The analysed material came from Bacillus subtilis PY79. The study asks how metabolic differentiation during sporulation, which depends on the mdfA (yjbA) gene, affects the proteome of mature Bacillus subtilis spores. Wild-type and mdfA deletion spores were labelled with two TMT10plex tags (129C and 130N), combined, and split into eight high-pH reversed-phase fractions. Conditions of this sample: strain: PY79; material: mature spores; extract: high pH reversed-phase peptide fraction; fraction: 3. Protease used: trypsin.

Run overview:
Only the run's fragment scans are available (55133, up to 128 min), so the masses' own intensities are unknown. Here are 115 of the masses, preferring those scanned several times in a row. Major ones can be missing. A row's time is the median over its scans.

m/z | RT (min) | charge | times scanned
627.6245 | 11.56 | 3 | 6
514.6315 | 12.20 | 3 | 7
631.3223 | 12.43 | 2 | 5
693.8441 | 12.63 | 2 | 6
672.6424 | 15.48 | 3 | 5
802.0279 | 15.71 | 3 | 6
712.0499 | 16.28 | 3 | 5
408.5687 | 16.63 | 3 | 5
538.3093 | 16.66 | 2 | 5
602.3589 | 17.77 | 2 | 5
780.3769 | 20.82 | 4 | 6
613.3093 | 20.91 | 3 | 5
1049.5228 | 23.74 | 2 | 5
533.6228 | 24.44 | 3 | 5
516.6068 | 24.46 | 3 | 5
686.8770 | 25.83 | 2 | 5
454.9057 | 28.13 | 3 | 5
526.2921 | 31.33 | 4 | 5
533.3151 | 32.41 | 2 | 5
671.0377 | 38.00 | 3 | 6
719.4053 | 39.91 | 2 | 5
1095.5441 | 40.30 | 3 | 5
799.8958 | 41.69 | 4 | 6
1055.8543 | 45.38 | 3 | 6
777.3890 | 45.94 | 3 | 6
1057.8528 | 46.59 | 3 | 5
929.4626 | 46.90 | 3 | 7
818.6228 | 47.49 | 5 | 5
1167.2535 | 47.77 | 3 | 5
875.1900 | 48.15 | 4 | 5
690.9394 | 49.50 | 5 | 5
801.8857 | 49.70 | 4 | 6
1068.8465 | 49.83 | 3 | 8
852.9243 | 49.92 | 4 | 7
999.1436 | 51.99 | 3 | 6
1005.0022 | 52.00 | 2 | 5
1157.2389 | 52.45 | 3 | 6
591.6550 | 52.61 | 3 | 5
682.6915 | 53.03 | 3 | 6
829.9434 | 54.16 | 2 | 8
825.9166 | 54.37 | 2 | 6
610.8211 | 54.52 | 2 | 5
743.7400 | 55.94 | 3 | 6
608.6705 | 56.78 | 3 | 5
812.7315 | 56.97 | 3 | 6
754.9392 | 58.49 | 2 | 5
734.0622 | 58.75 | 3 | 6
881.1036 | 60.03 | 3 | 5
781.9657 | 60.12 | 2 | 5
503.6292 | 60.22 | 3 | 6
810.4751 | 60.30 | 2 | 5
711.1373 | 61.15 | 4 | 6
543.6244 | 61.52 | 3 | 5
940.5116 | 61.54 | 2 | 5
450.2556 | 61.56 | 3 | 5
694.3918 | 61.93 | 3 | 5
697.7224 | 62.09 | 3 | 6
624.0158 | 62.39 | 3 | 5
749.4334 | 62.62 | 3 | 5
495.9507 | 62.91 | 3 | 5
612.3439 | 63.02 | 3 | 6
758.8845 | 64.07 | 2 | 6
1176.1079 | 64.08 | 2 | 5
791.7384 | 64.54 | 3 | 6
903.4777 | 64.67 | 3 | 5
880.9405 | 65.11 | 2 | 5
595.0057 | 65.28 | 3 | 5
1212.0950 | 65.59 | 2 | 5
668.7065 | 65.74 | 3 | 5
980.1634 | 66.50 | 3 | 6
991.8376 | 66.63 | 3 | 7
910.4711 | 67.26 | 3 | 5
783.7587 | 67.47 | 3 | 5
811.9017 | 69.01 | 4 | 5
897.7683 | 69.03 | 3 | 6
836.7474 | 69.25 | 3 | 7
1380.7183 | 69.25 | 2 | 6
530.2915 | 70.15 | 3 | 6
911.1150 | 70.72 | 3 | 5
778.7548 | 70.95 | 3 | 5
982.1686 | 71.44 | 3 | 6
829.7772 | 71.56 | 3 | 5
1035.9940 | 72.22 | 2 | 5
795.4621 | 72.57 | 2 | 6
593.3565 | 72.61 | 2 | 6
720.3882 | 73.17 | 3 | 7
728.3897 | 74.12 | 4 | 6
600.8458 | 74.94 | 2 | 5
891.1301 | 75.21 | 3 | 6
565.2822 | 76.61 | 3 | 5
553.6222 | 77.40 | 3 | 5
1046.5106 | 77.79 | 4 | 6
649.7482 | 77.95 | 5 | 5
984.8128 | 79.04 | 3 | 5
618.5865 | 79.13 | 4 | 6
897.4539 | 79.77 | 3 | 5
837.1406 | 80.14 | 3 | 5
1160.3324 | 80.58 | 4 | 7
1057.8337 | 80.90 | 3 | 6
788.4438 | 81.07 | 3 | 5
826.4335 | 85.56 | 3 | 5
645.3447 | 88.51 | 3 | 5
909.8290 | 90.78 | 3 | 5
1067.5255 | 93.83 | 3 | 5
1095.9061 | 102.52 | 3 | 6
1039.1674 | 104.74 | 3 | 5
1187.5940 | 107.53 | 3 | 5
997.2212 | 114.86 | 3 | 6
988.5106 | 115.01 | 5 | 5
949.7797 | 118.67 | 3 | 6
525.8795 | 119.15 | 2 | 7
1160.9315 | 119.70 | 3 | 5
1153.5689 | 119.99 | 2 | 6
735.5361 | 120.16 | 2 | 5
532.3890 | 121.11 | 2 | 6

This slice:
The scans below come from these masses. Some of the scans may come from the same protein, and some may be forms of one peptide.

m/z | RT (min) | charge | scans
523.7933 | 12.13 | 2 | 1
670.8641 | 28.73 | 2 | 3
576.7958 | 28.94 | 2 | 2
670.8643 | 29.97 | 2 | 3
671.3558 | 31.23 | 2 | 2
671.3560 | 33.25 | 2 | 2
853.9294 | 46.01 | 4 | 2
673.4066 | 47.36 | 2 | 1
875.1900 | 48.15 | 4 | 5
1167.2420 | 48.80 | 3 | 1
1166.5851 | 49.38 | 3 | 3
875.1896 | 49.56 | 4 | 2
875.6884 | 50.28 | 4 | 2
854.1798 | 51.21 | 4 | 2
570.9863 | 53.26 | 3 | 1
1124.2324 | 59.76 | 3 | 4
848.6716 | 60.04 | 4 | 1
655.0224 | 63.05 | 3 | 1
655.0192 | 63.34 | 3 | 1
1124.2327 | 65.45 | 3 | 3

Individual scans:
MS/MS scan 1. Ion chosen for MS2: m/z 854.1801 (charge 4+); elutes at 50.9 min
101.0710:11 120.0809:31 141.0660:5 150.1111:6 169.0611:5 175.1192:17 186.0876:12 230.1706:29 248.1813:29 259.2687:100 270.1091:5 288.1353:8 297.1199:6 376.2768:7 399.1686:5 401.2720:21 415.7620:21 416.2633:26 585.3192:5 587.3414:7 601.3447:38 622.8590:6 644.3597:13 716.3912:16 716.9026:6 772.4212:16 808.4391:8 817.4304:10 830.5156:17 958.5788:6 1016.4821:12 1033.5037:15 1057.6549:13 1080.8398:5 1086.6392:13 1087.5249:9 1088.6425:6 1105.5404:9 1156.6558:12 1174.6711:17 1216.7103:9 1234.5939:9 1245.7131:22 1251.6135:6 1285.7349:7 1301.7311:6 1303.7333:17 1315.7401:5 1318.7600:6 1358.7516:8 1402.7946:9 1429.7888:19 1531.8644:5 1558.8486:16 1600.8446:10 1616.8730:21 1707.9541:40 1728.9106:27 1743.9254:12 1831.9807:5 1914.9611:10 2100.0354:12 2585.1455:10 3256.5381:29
Ions assigned:
ion	m/z
y1	175.1192
b3	830.5156
b3^2	415.7620
b4	958.5788
b5	1086.6392
b6^2	587.3414
b7^2	622.8590
y19-17^2	1033.5037
b6-17	1156.6558
b13-17	1831.9807
imm(Q)	101.0710
imm(F)	120.0809
cleaved tag	230.1706
Best hit: (+229.16)-K(+229.16)QN(+0.98)QQSASGQGQFGTEFASETNVQQVR
Probability: 50%
Not ruled out: (+229.16)-K(+229.16)Q(+0.98)NQQSASGQGQFGTEFASETNVQQVR 5%
From: a variant or close relative of Small, acid-soluble spore protein gamma-type (sspE, P07784), if the peptide is right

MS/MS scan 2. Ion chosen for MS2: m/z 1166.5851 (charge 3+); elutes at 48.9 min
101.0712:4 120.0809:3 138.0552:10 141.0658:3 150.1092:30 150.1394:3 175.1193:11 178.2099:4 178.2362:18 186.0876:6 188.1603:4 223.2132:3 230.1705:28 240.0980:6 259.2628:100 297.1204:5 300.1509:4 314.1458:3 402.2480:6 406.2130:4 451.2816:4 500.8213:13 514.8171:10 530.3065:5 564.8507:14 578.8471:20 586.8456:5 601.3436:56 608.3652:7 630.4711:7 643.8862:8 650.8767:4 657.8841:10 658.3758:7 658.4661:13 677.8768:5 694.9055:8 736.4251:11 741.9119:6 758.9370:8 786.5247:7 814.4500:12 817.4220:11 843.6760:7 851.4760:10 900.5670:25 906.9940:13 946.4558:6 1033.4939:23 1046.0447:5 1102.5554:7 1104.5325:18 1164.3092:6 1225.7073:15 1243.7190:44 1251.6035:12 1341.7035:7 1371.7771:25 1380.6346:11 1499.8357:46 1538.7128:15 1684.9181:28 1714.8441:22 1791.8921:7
Ions assigned:
ion	m/z
y1	175.1193
y3	402.2480
y4	530.3065
y5	601.3436
y7	817.4220
y8	946.4558
y9	1033.4939
y10	1104.5325
y11	1251.6035
y12	1380.6346
y14	1538.7128
b6^2	586.8456
b7	1243.7190
b8^2	657.8841
b9	1371.7771
b10	1499.8357
b11^2	814.4500
b12	1684.9181
b13^2	906.9940
b7-18	1225.7073
b9-17^2	677.8768
b10-17^2	741.9119
int. GQ	186.0876
int. GQQ	314.1458
imm(Q)	101.0712
imm(F)	120.0809
cleaved tag	230.1705
Best hit: (+229.16)-K(+229.16)QNQQSAAGQQGQFGTEFASETDAQQVR
Probability: 99%
From: a variant or close relative of Small, acid-soluble spore protein gamma-type (sspE, P07784)

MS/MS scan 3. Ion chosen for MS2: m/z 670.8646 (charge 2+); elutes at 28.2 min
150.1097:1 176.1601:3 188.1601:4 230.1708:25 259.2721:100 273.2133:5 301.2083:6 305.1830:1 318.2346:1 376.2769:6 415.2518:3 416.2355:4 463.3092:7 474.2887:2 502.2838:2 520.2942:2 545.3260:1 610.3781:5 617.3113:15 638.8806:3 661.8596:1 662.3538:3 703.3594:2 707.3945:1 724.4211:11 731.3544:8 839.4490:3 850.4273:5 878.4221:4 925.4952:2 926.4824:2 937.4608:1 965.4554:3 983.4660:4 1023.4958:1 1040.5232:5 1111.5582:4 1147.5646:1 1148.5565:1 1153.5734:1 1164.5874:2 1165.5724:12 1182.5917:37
Ions assigned:
ion	m/z
y1	376.2769
y2	463.3092
y3	610.3781
y4	724.4211
y5	839.4490
y6	926.4824
y7	1040.5232
b1	301.2083
b2	415.2518
b3	502.2838
b4	617.3113
b5	731.3544
b6	878.4221
b7	965.4554
y4-17	707.3945
y7-17	1023.4958
a1	273.2133
a3	474.2887
a5	703.3594
a6	850.4273
a7	937.4608
p-18^2	661.8596
p-17^2	662.3538
cleaved tag	230.1708
Best hit: (+229.16)-ANSN(+0.98)NFSK(+229.16)
Probability: 99%
From: Small, acid-soluble spore protein gamma-type (sspE, P07784)

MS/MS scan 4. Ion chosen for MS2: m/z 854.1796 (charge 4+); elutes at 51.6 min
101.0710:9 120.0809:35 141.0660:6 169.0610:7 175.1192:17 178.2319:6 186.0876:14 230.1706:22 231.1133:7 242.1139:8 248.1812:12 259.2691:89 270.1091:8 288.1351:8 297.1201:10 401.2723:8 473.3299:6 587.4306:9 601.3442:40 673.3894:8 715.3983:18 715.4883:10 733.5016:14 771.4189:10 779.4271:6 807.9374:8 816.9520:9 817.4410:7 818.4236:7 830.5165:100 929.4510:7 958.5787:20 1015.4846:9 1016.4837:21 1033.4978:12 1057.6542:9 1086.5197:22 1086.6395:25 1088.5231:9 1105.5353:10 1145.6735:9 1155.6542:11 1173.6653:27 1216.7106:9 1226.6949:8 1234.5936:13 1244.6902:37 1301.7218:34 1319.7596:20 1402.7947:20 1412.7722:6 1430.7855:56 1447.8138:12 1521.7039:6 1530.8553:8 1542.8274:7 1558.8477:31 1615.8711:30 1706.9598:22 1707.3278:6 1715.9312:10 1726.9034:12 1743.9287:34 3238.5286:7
Ions assigned:
ion	m/z
y1	175.1192
b1	587.4306
b2	715.4883
b3	830.5165
b4	958.5787
b5	1086.6395
b6	1173.6653
b6-18	1155.6542
b7-18	1226.6949
a6	1145.6735
imm(Q)	101.0710
imm(F)	120.0809
cleaved tag	230.1706
Best hit: (+229.16)-K(+229.16)QN(+0.98)QQSASGQGQFGTEFASETNVQQVR
Probability: 85%
From: a variant or close relative of Small, acid-soluble spore protein gamma-type (sspE, P07784)

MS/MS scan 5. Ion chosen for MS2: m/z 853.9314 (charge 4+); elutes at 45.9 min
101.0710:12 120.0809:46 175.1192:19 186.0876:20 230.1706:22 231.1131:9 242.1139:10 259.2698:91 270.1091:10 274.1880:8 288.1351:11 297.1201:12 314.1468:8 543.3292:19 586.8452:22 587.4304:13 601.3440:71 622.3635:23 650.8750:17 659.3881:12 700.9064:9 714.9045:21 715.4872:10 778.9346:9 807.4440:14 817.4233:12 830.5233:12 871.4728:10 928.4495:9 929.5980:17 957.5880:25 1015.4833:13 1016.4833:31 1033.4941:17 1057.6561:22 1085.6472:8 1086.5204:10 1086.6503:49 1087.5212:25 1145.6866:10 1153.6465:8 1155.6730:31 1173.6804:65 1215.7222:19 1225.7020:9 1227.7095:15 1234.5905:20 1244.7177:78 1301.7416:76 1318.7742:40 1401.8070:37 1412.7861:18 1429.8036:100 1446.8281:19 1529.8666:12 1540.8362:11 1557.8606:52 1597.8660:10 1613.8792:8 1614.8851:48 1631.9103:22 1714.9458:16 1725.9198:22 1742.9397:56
Compared with scan 4, the neutral mass is about 0.99 Da lighter. Recurring here: scan 4's b1, b2 and y1. Moved by the same mass: that scan's b4 to 957.5880, b5 to 1085.6472.
Ions assigned:
ion	m/z
y1	175.1192
y2	274.1880
b1	587.4304
b2	715.4872
b4	957.5880
b5	1085.6472
b5^2	543.3292
b6^2	586.8452
b7^2	622.3635
y19-17^2	1033.4941
b7-18	1225.7020
a4	929.5980
a5	1057.6561
imm(Q)	101.0710
imm(F)	120.0809
cleaved tag	230.1706
Best hit: (+229.16)-K(+229.16)QNQQSASGQGQFGTEFASETNVQQVR
Probability: 90%
From: a variant or close relative of Small, acid-soluble spore protein gamma-type (sspE, P07784)

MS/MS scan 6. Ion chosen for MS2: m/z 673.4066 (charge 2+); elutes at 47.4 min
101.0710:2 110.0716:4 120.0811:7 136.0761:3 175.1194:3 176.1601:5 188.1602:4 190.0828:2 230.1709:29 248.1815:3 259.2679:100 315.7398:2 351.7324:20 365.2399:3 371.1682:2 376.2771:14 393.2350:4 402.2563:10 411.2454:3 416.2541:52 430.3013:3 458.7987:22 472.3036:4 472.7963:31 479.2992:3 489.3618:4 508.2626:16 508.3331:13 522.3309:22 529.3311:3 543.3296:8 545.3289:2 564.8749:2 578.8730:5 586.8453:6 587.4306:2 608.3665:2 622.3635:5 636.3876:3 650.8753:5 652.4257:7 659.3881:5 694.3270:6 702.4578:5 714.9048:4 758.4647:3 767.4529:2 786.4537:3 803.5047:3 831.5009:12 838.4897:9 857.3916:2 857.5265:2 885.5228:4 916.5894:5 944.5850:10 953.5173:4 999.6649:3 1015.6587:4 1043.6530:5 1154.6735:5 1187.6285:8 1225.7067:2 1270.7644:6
Ions assigned:
ion	m/z
y2	190.0828
b1	587.4306
b2	702.4578
b3	831.5009
b4	944.5850
b4^2	472.7963
b5	1043.6530
b5^2	522.3309
b6^2	578.8730
a3	803.5047
a4	916.5894
a5	1015.6587
cleaved tag	230.1709
Best hit: (+229.16)-K(+229.16)DEIVLNG
Probability: 95%
From: Uncharacterized protein YrrD (yrrD, O34402)

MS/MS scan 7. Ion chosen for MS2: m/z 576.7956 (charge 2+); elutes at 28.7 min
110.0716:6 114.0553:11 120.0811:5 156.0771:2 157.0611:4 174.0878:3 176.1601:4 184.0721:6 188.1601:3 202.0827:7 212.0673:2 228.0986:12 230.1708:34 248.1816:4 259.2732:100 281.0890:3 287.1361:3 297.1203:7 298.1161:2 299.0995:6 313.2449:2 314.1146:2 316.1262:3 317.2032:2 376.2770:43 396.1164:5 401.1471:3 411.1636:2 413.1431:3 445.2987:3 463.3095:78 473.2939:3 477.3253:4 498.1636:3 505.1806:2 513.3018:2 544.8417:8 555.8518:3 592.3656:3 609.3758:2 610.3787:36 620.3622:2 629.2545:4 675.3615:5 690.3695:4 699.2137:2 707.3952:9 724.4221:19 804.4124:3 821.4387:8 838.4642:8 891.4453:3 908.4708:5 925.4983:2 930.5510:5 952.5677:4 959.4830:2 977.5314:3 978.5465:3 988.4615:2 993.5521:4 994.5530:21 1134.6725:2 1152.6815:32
Compared with scan 3, this peptide measures about 188.14 Da lighter. The peaks in common include scan 3's y1, y2, y3 and y4.
Ions assigned:
ion	m/z
y1	376.2770
y2	463.3095
y3	610.3787
y4	724.4221
y5	838.4642
y6	925.4983
b1	114.0553
b2	228.0986
y2-18	445.2987
y3-18	592.3656
y4-17	707.3952
y5-17	821.4387
y6-17	908.4708
b3-18	297.1203
b4-18	411.1636
a3	287.1361
int. NS-28	174.0878
int. NS-18	184.0721
int. NS	202.0827
int. NSN-18	298.1161
int. NSN	316.1262
imm(F)	120.0811
cleaved tag	230.1708
Best hit: (+42.01)-ANSNNFSK(+229.16)
Probability: 99%
From: Small, acid-soluble spore protein gamma-type (sspE, P07784)

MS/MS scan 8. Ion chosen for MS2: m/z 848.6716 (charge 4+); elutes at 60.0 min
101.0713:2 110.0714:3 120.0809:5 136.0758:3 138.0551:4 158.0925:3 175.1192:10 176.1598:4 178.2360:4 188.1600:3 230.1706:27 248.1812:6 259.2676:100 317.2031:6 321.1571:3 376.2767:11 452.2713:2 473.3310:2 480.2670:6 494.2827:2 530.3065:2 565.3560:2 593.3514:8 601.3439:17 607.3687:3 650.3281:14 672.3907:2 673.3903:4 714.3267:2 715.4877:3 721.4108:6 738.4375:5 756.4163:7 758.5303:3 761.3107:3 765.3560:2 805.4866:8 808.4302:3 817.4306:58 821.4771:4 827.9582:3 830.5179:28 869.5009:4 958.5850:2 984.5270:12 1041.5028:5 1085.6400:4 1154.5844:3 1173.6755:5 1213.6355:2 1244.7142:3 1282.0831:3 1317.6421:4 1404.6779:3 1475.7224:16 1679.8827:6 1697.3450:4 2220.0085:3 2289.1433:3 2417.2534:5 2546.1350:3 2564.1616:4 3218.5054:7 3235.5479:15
Ions assigned:
ion	m/z
y1	175.1192
y4	530.3065
y5	601.3439
y7	817.4306
y21	2220.0085
y24^2	1282.0831
b2	715.4877
b5	1085.6400
y1-17	158.0925
y24-17	2546.1350
imm(Q)	101.0713
imm(F)	120.0809
cleaved tag	230.1706
Best hit: (+229.16)-K(+229.16)QNQQSAAGQGQFGTEFASETDAQQVR plus a sodium ion in place of a proton (+21.982 Da), site not determined
Probability: 40%
From: Small, acid-soluble spore protein gamma-type (sspE, P07784) (or a close relative), if the peptide is right

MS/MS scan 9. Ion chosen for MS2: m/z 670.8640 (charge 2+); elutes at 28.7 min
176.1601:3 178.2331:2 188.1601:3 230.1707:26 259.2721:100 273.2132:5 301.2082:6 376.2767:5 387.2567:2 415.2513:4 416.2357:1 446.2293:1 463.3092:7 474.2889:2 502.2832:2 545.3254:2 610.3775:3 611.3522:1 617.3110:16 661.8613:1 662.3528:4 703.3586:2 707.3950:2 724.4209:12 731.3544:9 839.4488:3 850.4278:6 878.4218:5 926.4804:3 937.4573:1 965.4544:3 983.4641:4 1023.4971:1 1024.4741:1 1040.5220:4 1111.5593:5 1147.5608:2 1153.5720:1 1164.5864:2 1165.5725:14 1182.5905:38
Same precursor as scan 3. Recurring here: that scan's b7, y1, y2, y3, y4, y5, y6 and y7.
Ions assigned:
ion	m/z
y1	376.2767
y2	463.3092
y3	610.3775
y4	724.4209
y5	839.4488
y6	926.4804
y7	1040.5220
b1	301.2082
b2	415.2513
b3	502.2832
b4	617.3110
b5	731.3544
b6	878.4218
b7	965.4544
y4-17	707.3950
y7-17	1023.4971
a1	273.2132
a2	387.2567
a3	474.2889
a5	703.3586
a6	850.4278
a7	937.4573
p-18^2	661.8613
p-17^2	662.3528
cleaved tag	230.1707
Best hit: (+229.16)-ANSN(+0.98)NFSK(+229.16)
Probability: 99%
From: Small, acid-soluble spore protein gamma-type (sspE, P07784)

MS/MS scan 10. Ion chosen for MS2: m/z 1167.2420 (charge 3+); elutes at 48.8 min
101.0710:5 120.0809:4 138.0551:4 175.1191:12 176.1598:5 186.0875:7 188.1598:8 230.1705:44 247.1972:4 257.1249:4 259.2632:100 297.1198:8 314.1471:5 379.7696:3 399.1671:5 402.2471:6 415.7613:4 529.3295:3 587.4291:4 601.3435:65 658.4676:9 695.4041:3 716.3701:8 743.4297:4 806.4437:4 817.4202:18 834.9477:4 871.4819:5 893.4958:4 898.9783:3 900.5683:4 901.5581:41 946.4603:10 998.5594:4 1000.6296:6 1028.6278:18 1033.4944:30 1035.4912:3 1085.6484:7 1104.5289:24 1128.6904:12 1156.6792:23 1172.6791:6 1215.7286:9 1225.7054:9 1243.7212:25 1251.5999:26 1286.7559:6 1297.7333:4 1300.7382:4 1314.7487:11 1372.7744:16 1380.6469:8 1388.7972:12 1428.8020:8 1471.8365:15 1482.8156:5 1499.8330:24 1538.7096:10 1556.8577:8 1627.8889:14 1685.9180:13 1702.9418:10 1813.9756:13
Ions assigned:
ion	m/z
y1	175.1191
y3	402.2471
y5	601.3435
y6	716.3701
y7	817.4202
y8	946.4603
y9	1033.4944
y10	1104.5289
y11	1251.5999
y12	1380.6469
y14	1538.7096
b1	587.4291
b5	1085.6484
b6	1172.6791
b7	1243.7212
b8	1314.7487
b10	1499.8330
b11	1627.8889
b7-18	1225.7054
b8-17	1297.7333
b10-17	1482.8156
b13-17^2	898.9783
a7	1215.7286
a8	1286.7559
a10	1471.8365
int. GQ	186.0875
int. QQ	257.1249
int. GQQ	314.1471
imm(Q)	101.0710
imm(F)	120.0809
cleaved tag	230.1705
Best hit: (+229.16)-K(+229.16)QNQQSAAGQQGQ(+0.98)FGTEFASETDAQQVR isolated at M+1
Probability: 70%
Not ruled out: (+229.16)-K(+229.16)QNQQSAAGQQ(+0.98)GQFGTEFASETDAQQVR isolated at M+1 15%
From: a variant or close relative of Small, acid-soluble spore protein gamma-type (sspE, P07784)

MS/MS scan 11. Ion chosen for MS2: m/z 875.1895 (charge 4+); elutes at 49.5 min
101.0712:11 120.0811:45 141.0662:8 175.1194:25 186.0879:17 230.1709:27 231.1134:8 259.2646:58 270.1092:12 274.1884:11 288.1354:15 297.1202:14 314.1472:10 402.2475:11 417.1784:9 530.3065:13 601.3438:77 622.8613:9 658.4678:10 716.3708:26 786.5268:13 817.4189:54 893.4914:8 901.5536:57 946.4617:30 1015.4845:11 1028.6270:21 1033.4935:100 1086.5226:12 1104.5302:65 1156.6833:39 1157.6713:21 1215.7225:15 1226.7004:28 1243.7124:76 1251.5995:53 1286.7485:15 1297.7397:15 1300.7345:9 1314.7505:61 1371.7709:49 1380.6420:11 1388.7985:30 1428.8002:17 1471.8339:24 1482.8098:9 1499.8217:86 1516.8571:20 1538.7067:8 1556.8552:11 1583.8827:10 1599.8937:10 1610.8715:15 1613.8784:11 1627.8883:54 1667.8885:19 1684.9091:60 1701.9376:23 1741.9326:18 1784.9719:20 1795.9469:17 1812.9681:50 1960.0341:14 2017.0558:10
The same neutral mass as scan 2, in a different charge state. The peaks in common include that scan's y5, y7, y8, y9, y10, y11, y12 and y14.
Ions assigned:
ion	m/z
y1	175.1194
y2	274.1884
y3	402.2475
y4	530.3065
y5	601.3438
y6	716.3708
y7	817.4189
y8	946.4617
y9	1033.4935
y10	1104.5302
y11	1251.5995
y12	1380.6420
y14	1538.7067
b7	1243.7124
b8	1314.7505
b9	1371.7709
b10	1499.8217
b11	1627.8883
b12	1684.9091
b13	1812.9681
b14	1960.0341
b15	2017.0558
y9-18	1015.4845
y10-18	1086.5226
b7-17	1226.7004
b8-17	1297.7397
b10-17	1482.8098
b11-17	1610.8715
b12-17	1667.8885
b13-17	1795.9469
a7	1215.7225
a10	1471.8339
a11	1599.8937
a13	1784.9719
int. GQ	186.0879
int. GQQ	314.1472
imm(Q)	101.0712
imm(F)	120.0811
cleaved tag	230.1709
Best hit: (+229.16)-K(+229.16)QNQQSAAGQQGQFGTEFASETDAQQVR
Probability: 98%
From: a variant or close relative of Small, acid-soluble spore protein gamma-type (sspE, P07784)

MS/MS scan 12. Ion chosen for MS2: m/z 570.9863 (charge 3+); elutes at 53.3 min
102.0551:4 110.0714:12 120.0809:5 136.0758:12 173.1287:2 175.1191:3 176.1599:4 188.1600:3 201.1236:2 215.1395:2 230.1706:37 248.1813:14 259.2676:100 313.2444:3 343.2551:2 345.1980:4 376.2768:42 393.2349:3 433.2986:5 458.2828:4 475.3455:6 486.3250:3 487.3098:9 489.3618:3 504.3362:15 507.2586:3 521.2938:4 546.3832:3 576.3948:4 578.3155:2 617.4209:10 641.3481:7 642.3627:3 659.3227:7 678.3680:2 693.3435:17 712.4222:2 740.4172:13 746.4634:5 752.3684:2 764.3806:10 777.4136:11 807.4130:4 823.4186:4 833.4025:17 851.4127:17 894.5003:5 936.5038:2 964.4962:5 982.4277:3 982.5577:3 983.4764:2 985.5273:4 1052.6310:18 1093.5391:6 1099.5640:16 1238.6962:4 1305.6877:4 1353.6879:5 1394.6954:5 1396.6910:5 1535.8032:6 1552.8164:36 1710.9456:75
Ions assigned:
ion	m/z
y1	376.2768
y2	504.3362
y3	617.4209
y4	746.4634
b1	393.2349
b2	521.2938
b3	578.3155
b4	693.3435
b5	764.3806
b6	851.4127
b7	964.4962
b8	1093.5391
y2-18	486.3250
y2-17	487.3098
b6-18	833.4025
a6	823.4186
a7	936.5038
imm(E)	102.0551
imm(Y)	136.0758
cleaved tag	230.1706
Best hit: (+229.16)-YQGDASLELQK(+229.16) isolated at M+1
Probability: 99%
From: Ribonuclease Z (rnz, P54548)

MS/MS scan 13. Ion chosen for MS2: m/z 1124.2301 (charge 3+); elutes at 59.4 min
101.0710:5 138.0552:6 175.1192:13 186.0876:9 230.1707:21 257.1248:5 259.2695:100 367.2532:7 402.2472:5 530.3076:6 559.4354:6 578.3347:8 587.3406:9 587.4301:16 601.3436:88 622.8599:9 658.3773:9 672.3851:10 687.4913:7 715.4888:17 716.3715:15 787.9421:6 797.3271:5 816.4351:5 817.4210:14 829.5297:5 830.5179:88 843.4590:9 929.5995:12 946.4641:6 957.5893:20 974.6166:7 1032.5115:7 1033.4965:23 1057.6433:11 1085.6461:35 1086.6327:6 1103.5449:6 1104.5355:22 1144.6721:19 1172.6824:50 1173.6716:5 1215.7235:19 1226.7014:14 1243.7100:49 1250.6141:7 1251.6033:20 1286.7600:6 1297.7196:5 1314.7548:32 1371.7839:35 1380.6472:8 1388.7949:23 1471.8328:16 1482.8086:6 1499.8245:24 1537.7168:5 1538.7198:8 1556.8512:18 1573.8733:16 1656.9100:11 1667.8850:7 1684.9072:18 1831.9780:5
Ions assigned:
ion	m/z
y1	175.1192
y3	402.2472
y4	530.3076
y5	601.3436
y6	716.3715
y7	817.4210
y8	946.4641
y9	1033.4965
y10	1104.5355
y11	1251.6033
y12	1380.6472
y14	1538.7198
b1	587.4301
b2	715.4888
b3	829.5297
b4	957.5893
b5	1086.6327
b6	1173.6716
b6^2	587.3406
b7^2	622.8599
b8^2	658.3773
b12^2	843.4590
b6-18^2	578.3347
b7-18	1226.7014
b8-18	1297.7196
b10-18	1482.8086
b12-18	1667.8850
a1	559.4354
a2	687.4913
a4	929.5995
int. AGQ	257.1248
imm(Q)	101.0710
cleaved tag	230.1707
Best hit: (+229.16)-K(+229.16)QNQQ(+0.98)SAAGQGQFGTEFASETN(+0.98)AQQVR
Probability: 35%
Not ruled out: (+229.16)-K(+229.16)QNQQSAAGQGQFGTEFASETN(+0.98)AQQVR isolated at M+1 25%; (+229.16)-K(+229.16)QN(+0.98)QQSAAGQGQFGTEFASETN(+0.98)AQQVR 25%; (+229.16)-K(+229.16)QNQQSAAGQGQ(+0.98)FGTEFASETN(+0.98)AQQVR 5%
From: Small, acid-soluble spore protein gamma-type (sspE, P07784)

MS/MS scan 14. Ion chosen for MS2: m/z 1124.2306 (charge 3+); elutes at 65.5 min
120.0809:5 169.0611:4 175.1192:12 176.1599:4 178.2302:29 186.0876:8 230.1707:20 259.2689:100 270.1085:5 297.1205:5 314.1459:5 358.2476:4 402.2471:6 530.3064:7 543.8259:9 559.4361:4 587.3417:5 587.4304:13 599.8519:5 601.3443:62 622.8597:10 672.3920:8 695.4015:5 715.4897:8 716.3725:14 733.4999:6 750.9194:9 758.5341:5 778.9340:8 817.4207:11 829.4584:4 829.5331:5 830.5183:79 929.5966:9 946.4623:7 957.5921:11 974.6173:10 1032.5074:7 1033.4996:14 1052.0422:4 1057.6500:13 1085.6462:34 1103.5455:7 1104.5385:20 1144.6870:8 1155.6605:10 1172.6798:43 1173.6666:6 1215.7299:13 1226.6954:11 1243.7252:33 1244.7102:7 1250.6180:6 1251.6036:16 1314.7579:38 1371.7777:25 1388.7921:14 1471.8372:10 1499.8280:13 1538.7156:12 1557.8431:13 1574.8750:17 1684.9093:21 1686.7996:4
Ions assigned:
ion	m/z
y1	175.1192
y3	402.2471
y4	530.3064
y5	601.3443
y6	716.3725
y7	817.4207
y8	946.4623
y9	1033.4996
y10	1104.5385
y11	1251.6036
y14	1538.7156
b1	587.4304
b2	715.4897
b2^2	358.2476
b3	829.5331
b4	957.5921
b5	1085.6462
b6	1172.6798
b7	1243.7252
b8	1314.7579
b9	1371.7777
b10	1499.8280
b11^2	778.9340
b12	1684.9093
b6-17	1155.6605
b7-17	1226.6954
a1	559.4361
a4	929.5966
a5	1057.6500
a6	1144.6870
a7	1215.7299
a10	1471.8372
int. GQ	186.0876
int. QGQ	314.1459
imm(F)	120.0809
cleaved tag	230.1707
Best hit: (+229.16)-K(+229.16)QNQQSAAGQGQFGTEFASETN(+0.98)AQQVR isolated at M+1
Probability: 75%
Not ruled out: (+229.16)-K(+229.16)QNQQSAAGQGQFGTEFASETDAQQVR isolated at M+1 5%
From: Small, acid-soluble spore protein gamma-type (sspE, P07784), if the peptide is right

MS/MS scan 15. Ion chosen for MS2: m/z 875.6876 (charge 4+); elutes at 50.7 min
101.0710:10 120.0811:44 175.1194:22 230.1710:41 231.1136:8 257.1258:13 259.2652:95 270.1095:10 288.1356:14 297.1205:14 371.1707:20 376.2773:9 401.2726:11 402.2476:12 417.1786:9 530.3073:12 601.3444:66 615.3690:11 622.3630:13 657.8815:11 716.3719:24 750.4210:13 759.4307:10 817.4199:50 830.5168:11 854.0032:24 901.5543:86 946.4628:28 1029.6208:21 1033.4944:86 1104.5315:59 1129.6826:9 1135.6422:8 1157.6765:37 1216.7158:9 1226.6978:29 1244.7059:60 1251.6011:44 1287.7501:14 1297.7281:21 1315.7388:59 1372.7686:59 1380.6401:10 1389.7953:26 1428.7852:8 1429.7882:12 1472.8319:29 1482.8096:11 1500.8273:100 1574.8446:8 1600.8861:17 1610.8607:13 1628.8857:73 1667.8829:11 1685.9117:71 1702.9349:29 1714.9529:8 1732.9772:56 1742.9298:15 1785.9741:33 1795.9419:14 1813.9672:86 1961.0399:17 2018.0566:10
Ions assigned:
ion	m/z
y1	175.1194
y3	402.2476
y4	530.3073
y5	601.3444
y6	716.3719
y7	817.4199
y8	946.4628
y9	1033.4944
y10	1104.5315
y11	1251.6011
y12	1380.6401
b3	830.5168
b7	1244.7059
b8	1315.7388
b9	1372.7686
b10	1500.8273
b11	1628.8857
b12	1685.9117
b13	1813.9672
b14	1961.0399
b15	2018.0566
b7-18	1226.6978
b8-18	1297.7281
b10-18	1482.8096
b11-18	1610.8607
b12-18	1667.8829
b13-18	1795.9419
a7	1216.7158
a8	1287.7501
a10	1472.8319
a11	1600.8861
a13	1785.9741
int. QQ	257.1258
int. NQQ	371.1707
imm(Q)	101.0710
imm(F)	120.0811
cleaved tag	230.1710
Best hit: (+229.16)-K(+229.16)Q(+0.98)NQQSAAGQQGQFGTEFASETDAQQVR isolated at M+1
Probability: 85%
From: a variant or close relative of Small, acid-soluble spore protein gamma-type (sspE, P07784)

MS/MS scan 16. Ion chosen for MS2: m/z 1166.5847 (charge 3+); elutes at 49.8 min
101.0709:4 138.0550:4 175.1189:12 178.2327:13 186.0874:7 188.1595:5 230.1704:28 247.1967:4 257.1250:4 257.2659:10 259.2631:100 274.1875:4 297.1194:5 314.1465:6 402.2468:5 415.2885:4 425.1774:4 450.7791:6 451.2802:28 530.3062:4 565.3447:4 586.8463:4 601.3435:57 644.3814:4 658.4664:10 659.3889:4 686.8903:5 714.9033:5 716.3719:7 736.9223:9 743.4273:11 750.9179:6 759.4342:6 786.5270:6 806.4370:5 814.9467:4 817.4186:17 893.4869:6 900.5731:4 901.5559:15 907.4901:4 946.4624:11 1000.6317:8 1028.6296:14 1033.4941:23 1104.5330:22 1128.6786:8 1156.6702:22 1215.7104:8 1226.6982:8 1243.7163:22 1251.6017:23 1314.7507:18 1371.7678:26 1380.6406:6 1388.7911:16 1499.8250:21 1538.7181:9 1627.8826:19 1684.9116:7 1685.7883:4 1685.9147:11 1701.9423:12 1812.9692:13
The same precursor as scan 2. Shared peaks include scan 2's y5, y7, y8, y9, y10, y11, y12 and y14.
Ions assigned:
ion	m/z
y1	175.1189
y2	274.1875
y3	402.2468
y4	530.3062
y5	601.3435
y6	716.3719
y7	817.4186
y8	946.4624
y9	1033.4941
y10	1104.5330
y11	1251.6017
y12	1380.6406
y14	1538.7181
y15	1685.7883
b6^2	586.8463
b7	1243.7163
b8	1314.7507
b9	1371.7678
b10	1499.8250
b11	1627.8826
b12	1684.9116
b13	1812.9692
b7-17	1226.6982
int. GQ	186.0874
int. QQ	257.1250
int. GQQ	314.1465
imm(Q)	101.0709
cleaved tag	230.1704
b12 isotope	1685.9147
Best hit: (+229.16)-K(+229.16)QNQQSAAGQQGQFGTEFASETDAQQVR
Probability: 99%
From: a variant or close relative of Small, acid-soluble spore protein gamma-type (sspE, P07784)

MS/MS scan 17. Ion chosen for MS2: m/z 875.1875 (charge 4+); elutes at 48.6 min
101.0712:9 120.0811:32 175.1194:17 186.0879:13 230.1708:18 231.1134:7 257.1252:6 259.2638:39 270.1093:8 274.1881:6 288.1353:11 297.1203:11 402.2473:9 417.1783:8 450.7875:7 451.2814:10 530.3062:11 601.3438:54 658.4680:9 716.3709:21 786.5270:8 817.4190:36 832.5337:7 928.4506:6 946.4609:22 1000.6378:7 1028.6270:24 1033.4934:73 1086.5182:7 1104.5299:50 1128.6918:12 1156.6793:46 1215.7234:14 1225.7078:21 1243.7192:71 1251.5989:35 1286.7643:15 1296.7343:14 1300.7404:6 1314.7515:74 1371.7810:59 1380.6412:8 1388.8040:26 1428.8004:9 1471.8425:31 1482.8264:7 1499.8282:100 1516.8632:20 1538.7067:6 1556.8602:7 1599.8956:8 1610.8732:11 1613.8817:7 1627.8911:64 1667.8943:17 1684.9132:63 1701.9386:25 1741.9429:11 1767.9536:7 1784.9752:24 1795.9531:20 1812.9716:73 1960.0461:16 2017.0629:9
Same precursor as scan 11. Recurring here: scan 11's y6, y7, y8, y9, y10, y11, y12 and y14.
Ions assigned:
ion	m/z
y1	175.1194
y2	274.1881
y3	402.2473
y4	530.3062
y5	601.3438
y6	716.3709
y7	817.4190
y8	946.4609
y9	1033.4934
y10	1104.5299
y11	1251.5989
y12	1380.6412
y14	1538.7067
b7	1243.7192
b8	1314.7515
b9	1371.7810
b10	1499.8282
b11	1627.8911
b12	1684.9132
b13	1812.9716
b14	1960.0461
b15	2017.0629
y8-18	928.4506
y10-18	1086.5182
b7-18	1225.7078
b8-18	1296.7343
b11-17	1610.8732
b12-17	1667.8943
b13-17	1795.9531
a7	1215.7234
a8	1286.7643
a10	1471.8425
a11	1599.8956
a13	1784.9752
int. GQ	186.0879
int. QQ	257.1252
imm(Q)	101.0712
imm(F)	120.0811
cleaved tag	230.1708
Best hit: (+229.16)-K(+229.16)QNQQSAAGQQGQFGTEFASETDAQQVR
Probability: 99%
From: a variant or close relative of Small, acid-soluble spore protein gamma-type (sspE, P07784)

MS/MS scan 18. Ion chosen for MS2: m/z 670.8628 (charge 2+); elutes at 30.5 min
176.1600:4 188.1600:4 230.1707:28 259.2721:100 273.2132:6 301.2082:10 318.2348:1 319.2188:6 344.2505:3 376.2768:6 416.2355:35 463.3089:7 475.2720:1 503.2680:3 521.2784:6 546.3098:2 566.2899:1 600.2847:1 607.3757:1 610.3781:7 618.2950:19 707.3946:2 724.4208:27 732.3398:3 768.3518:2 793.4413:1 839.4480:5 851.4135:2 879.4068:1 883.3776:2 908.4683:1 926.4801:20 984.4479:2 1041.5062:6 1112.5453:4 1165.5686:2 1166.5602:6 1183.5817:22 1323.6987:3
The same precursor as scan 9, but 2 min later. A modification may sit on another residue here, which would move the fragments between the two sites. The peaks in common include scan 9's b1, y1, y2, y3 and y4.
Ions assigned:
ion	m/z
y1	376.2768
y2	463.3089
y3	610.3781
y4	724.4208
b1	301.2082
b2	416.2355
b3	503.2680
y4-17	707.3946
y6-17	908.4683
b4-17	600.2847
a1	273.2132
a3	475.2720
cleaved tag	230.1707
Best hit: (+229.16)-AN(+0.98)SNNFSK(+229.16)
Probability: 75%
Not ruled out: (+229.16)-ANSN(+0.98)NFSK(+229.16) 20%
From: Small, acid-soluble spore protein gamma-type (sspE, P07784)

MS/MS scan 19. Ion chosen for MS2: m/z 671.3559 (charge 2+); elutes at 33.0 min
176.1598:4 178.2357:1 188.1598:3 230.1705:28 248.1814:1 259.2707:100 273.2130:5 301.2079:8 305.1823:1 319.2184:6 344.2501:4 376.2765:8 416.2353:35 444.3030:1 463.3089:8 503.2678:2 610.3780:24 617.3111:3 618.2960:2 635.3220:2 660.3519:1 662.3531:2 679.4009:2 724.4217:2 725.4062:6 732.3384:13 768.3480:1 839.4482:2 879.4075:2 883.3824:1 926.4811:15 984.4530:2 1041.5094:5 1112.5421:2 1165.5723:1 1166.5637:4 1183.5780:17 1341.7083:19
Compared with scan 3, the neutral mass is about 0.98 Da heavier. Recurring here: that scan's b1, b4, y1, y2, y3, y5 and y6. Moved by the same mass: that scan's b2 to 416.2353, b3 to 503.2678, b5 to 732.3384, b6 to 879.4075, y4 to 725.4062.
Ions assigned:
ion	m/z
y1	376.2765
y2	463.3089
y3	610.3780
y4	725.4062
y5	839.4482
y6	926.4811
y7	1041.5094
b1	301.2079
b2	416.2353
b3	503.2678
b4	617.3111
b5	732.3384
b6	879.4075
a1	273.2130
p-18^2	662.3531
p	1341.7083
cleaved tag	230.1705
Best hit: (+229.16)-AN(+0.98)SNN(+0.98)FSK(+229.16)
Probability: 90%
Not ruled out: (+229.16)-AN(+0.98)SN(+0.98)NFSK(+229.16) 10%
From: Small, acid-soluble spore protein gamma-type (sspE, P07784)

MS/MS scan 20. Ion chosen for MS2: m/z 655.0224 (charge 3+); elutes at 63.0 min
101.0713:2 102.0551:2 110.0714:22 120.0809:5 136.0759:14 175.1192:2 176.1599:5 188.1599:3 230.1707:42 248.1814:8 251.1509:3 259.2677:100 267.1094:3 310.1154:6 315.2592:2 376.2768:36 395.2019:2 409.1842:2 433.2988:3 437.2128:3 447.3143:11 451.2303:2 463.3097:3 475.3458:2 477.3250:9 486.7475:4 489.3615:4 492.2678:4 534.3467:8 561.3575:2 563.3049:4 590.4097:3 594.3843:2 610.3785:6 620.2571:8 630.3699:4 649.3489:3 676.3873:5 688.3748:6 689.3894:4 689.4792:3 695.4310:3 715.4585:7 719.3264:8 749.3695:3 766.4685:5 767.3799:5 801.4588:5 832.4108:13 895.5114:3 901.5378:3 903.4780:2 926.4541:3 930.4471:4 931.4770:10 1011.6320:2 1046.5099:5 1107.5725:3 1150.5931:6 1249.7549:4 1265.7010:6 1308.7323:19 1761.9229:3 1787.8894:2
Ions assigned:
ion	m/z
y1	376.2768
y2	447.3143
y3	594.3843
y4	695.4310
y5	766.4685
y6	895.5114
b3	620.2571
b4	719.3264
b5	832.4108
b6	931.4770
a6	903.4780
p-17^3	649.3489
int. VHEA	437.2128
imm(E)	102.0551
imm(H)	110.0714
imm(F)	120.0809
cleaved tag	230.1707
Best hit: (+229.16)-DC(+57.02)DVLVHEATFAK(+229.16)
Probability: 90%
From: Ribonuclease Z (rnz, P54548)

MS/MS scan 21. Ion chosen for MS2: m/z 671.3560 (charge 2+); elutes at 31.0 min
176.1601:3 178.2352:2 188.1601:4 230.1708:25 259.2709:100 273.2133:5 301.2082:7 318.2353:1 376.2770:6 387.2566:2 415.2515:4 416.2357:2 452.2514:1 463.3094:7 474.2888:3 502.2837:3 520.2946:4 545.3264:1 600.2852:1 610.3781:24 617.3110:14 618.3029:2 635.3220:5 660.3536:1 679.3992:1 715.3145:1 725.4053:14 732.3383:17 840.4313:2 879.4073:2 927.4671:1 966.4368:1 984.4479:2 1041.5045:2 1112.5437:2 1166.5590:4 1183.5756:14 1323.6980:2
The same precursor as scan 19, but 2 min earlier. A modification may sit on another residue here, which would move the fragments between the two sites. Recurring here: that scan's b4, b5, b6, y1, y2, y3, y4 and y7.
Ions assigned:
ion	m/z
y1	376.2770
y2	463.3094
y3	610.3781
y4	725.4053
y5	840.4313
y6	927.4671
y7	1041.5045
b1	301.2082
b2	415.2515
b3	502.2837
b4	617.3110
b5	732.3383
b6	879.4073
b7	966.4368
b4-17	600.2852
b5-17	715.3145
a1	273.2133
a2	387.2566
a3	474.2888
cleaved tag	230.1708
Best hit: (+229.16)-ANSN(+0.98)N(+0.98)FSK(+229.16)
Probability: 99%
From: Small, acid-soluble spore protein gamma-type (sspE, P07784)

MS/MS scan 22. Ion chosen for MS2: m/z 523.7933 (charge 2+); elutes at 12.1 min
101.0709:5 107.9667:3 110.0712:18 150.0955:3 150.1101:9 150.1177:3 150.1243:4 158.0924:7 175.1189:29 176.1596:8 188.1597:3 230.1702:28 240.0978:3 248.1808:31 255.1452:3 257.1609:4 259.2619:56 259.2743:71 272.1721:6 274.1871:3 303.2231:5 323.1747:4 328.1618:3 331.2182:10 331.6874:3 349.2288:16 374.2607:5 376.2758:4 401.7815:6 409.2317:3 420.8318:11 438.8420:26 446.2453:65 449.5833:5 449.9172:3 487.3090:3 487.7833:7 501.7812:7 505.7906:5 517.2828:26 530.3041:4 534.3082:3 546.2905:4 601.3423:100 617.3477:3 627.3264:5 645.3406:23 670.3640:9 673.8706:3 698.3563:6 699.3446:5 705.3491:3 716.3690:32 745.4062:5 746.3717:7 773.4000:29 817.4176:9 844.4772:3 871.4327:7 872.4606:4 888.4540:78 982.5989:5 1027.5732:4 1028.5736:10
Ions assigned:
ion	m/z
y1	175.1189
y2	274.1871
y4	530.3041
y5	601.3423
y6	716.3690
b1	331.2182
b2	446.2453
b3	517.2828
b4	645.3406
b5	773.4000
b6	872.4606
y1-17	158.0924
y2-17	257.1609
y6-17	699.3446
b4-18	627.3264
a1	303.2231
a4	617.3477
a5	745.4062
a6	844.4772
int. AQQ	328.1618
imm(Q)	101.0709
cleaved tag	230.1702
Best hit: (+229.16)-TN(+0.98)AQQVR
Probability: 99%
From: Small, acid-soluble spore protein gamma-type (sspE, P07784) (or a close relative)

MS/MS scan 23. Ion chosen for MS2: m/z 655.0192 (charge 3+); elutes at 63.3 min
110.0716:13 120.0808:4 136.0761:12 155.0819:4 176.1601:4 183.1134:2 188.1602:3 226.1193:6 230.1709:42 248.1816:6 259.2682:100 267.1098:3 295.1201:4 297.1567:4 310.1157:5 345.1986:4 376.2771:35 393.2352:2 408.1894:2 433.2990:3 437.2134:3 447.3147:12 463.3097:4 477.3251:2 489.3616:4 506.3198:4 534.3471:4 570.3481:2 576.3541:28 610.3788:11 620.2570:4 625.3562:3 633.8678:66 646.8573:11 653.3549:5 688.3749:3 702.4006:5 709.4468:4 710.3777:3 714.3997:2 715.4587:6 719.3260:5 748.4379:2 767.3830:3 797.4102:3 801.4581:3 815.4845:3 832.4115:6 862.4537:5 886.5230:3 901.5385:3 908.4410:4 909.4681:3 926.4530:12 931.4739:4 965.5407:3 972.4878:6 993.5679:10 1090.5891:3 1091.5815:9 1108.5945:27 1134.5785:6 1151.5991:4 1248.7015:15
Same precursor as scan 20 and at about the same time. The peaks in common include that scan's b3, b4, b5, b6, y1 and y2.
Ions assigned:
ion	m/z
y1	376.2771
y2	447.3147
b1	345.1986
b3	620.2570
b4	719.3260
b5	832.4115
b6	931.4739
imm(H)	110.0716
imm(F)	120.0808
cleaved tag	230.1709
Best hit: (+229.16)-DC(+57.02)DVLVHEATFAK(+229.16)
Probability: 90%
From: Ribonuclease Z (rnz, P54548)
Probable second peptide in the scan: (+229.16)-YIM(+15.99)GSEVTEVYAK(+229.16), charge 3, m/z 655.35; its peaks: b2 506.3198, y3 610.3788, b3 653.3549, y4 709.4468, b4 710.3777, b5 797.4102, b6 926.4530

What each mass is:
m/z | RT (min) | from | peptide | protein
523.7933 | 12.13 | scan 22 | (+229.16)-TN(+0.98)AQQVR | sspE (or a close relative)
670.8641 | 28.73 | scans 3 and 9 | (+229.16)-ANSN(+0.98)NFSK(+229.16) | sspE
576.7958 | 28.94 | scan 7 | (+42.01)-ANSNNFSK(+229.16) | sspE
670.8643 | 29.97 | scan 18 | (+229.16)-AN(+0.98)SNNFSK(+229.16) (site uncertain) | sspE
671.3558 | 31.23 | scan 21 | (+229.16)-ANSN(+0.98)N(+0.98)FSK(+229.16) | sspE
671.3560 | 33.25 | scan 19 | (+229.16)-AN(+0.98)SNN(+0.98)FSK(+229.16) (site uncertain) | sspE
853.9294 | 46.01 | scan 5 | (+229.16)-K(+229.16)QNQQSASGQGQFGTEFASETNVQQVR | a variant or close relative of sspE
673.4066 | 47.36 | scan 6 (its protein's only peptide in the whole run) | (+229.16)-K(+229.16)DEIVLNG | yrrD (rests on one peptide)
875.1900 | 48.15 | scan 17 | (+229.16)-K(+229.16)QNQQSAAGQQGQFGTEFASETDAQQVR | a variant or close relative of sspE
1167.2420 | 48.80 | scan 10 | (+229.16)-K(+229.16)QNQQSAAGQQGQ(+0.98)FGTEFASETDAQQVR isolated at M+1 (uncertain) | a variant or close relative of sspE
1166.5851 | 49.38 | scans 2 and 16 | (+229.16)-K(+229.16)QNQQSAAGQQGQFGTEFASETDAQQVR | a variant or close relative of sspE
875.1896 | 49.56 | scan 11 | (+229.16)-K(+229.16)QNQQSAAGQQGQFGTEFASETDAQQVR | a variant or close relative of sspE
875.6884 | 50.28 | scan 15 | (+229.16)-K(+229.16)Q(+0.98)NQQSAAGQQGQFGTEFASETDAQQVR isolated at M+1 | a variant or close relative of sspE
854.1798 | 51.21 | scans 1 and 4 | (+229.16)-K(+229.16)QN(+0.98)QQSASGQGQFGTEFASETNVQQVR | a variant or close relative of sspE
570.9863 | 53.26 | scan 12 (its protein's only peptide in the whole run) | (+229.16)-YQGDASLELQK(+229.16) isolated at M+1 | rnz (rests on one peptide)
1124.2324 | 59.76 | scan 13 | (+229.16)-K(+229.16)QNQQ(+0.98)SAAGQGQFGTEFASETN(+0.98)AQQVR (modification uncertain) | sspE
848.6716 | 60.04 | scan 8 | (+229.16)-K(+229.16)QNQQSAAGQGQFGTEFASETDAQQVR + a sodium ion in place of a proton (+21.982 Da) (site open) (only a guess) | sspE (or a close relative), if the peptide is right
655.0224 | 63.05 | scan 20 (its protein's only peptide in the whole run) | (+229.16)-DC(+57.02)DVLVHEATFAK(+229.16) | rnz (rests on one peptide)
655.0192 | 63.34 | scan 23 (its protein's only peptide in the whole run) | (+229.16)-DC(+57.02)DVLVHEATFAK(+229.16) | rnz (rests on one peptide)
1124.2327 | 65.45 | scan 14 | (+229.16)-K(+229.16)QNQQSAAGQGQFGTEFASETN(+0.98)AQQVR isolated at M+1 (uncertain) | sspE, if the peptide is right

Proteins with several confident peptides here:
- Scans 2, 3, 4, 5, 7, 9, 10, 11, 13, 15, 16, 17, 18, 19, 21 and 22: 5 peptides of Small, acid-soluble spore protein gamma-type (sspE, P07784) or of its close relatives. Scans 1, 8 and 14 may belong here too.
- Scans 12, 20 and 23: 2 peptides of Ribonuclease Z (rnz, P54548). These scans cover residues 224-236 and 274-284 of its 307 residues.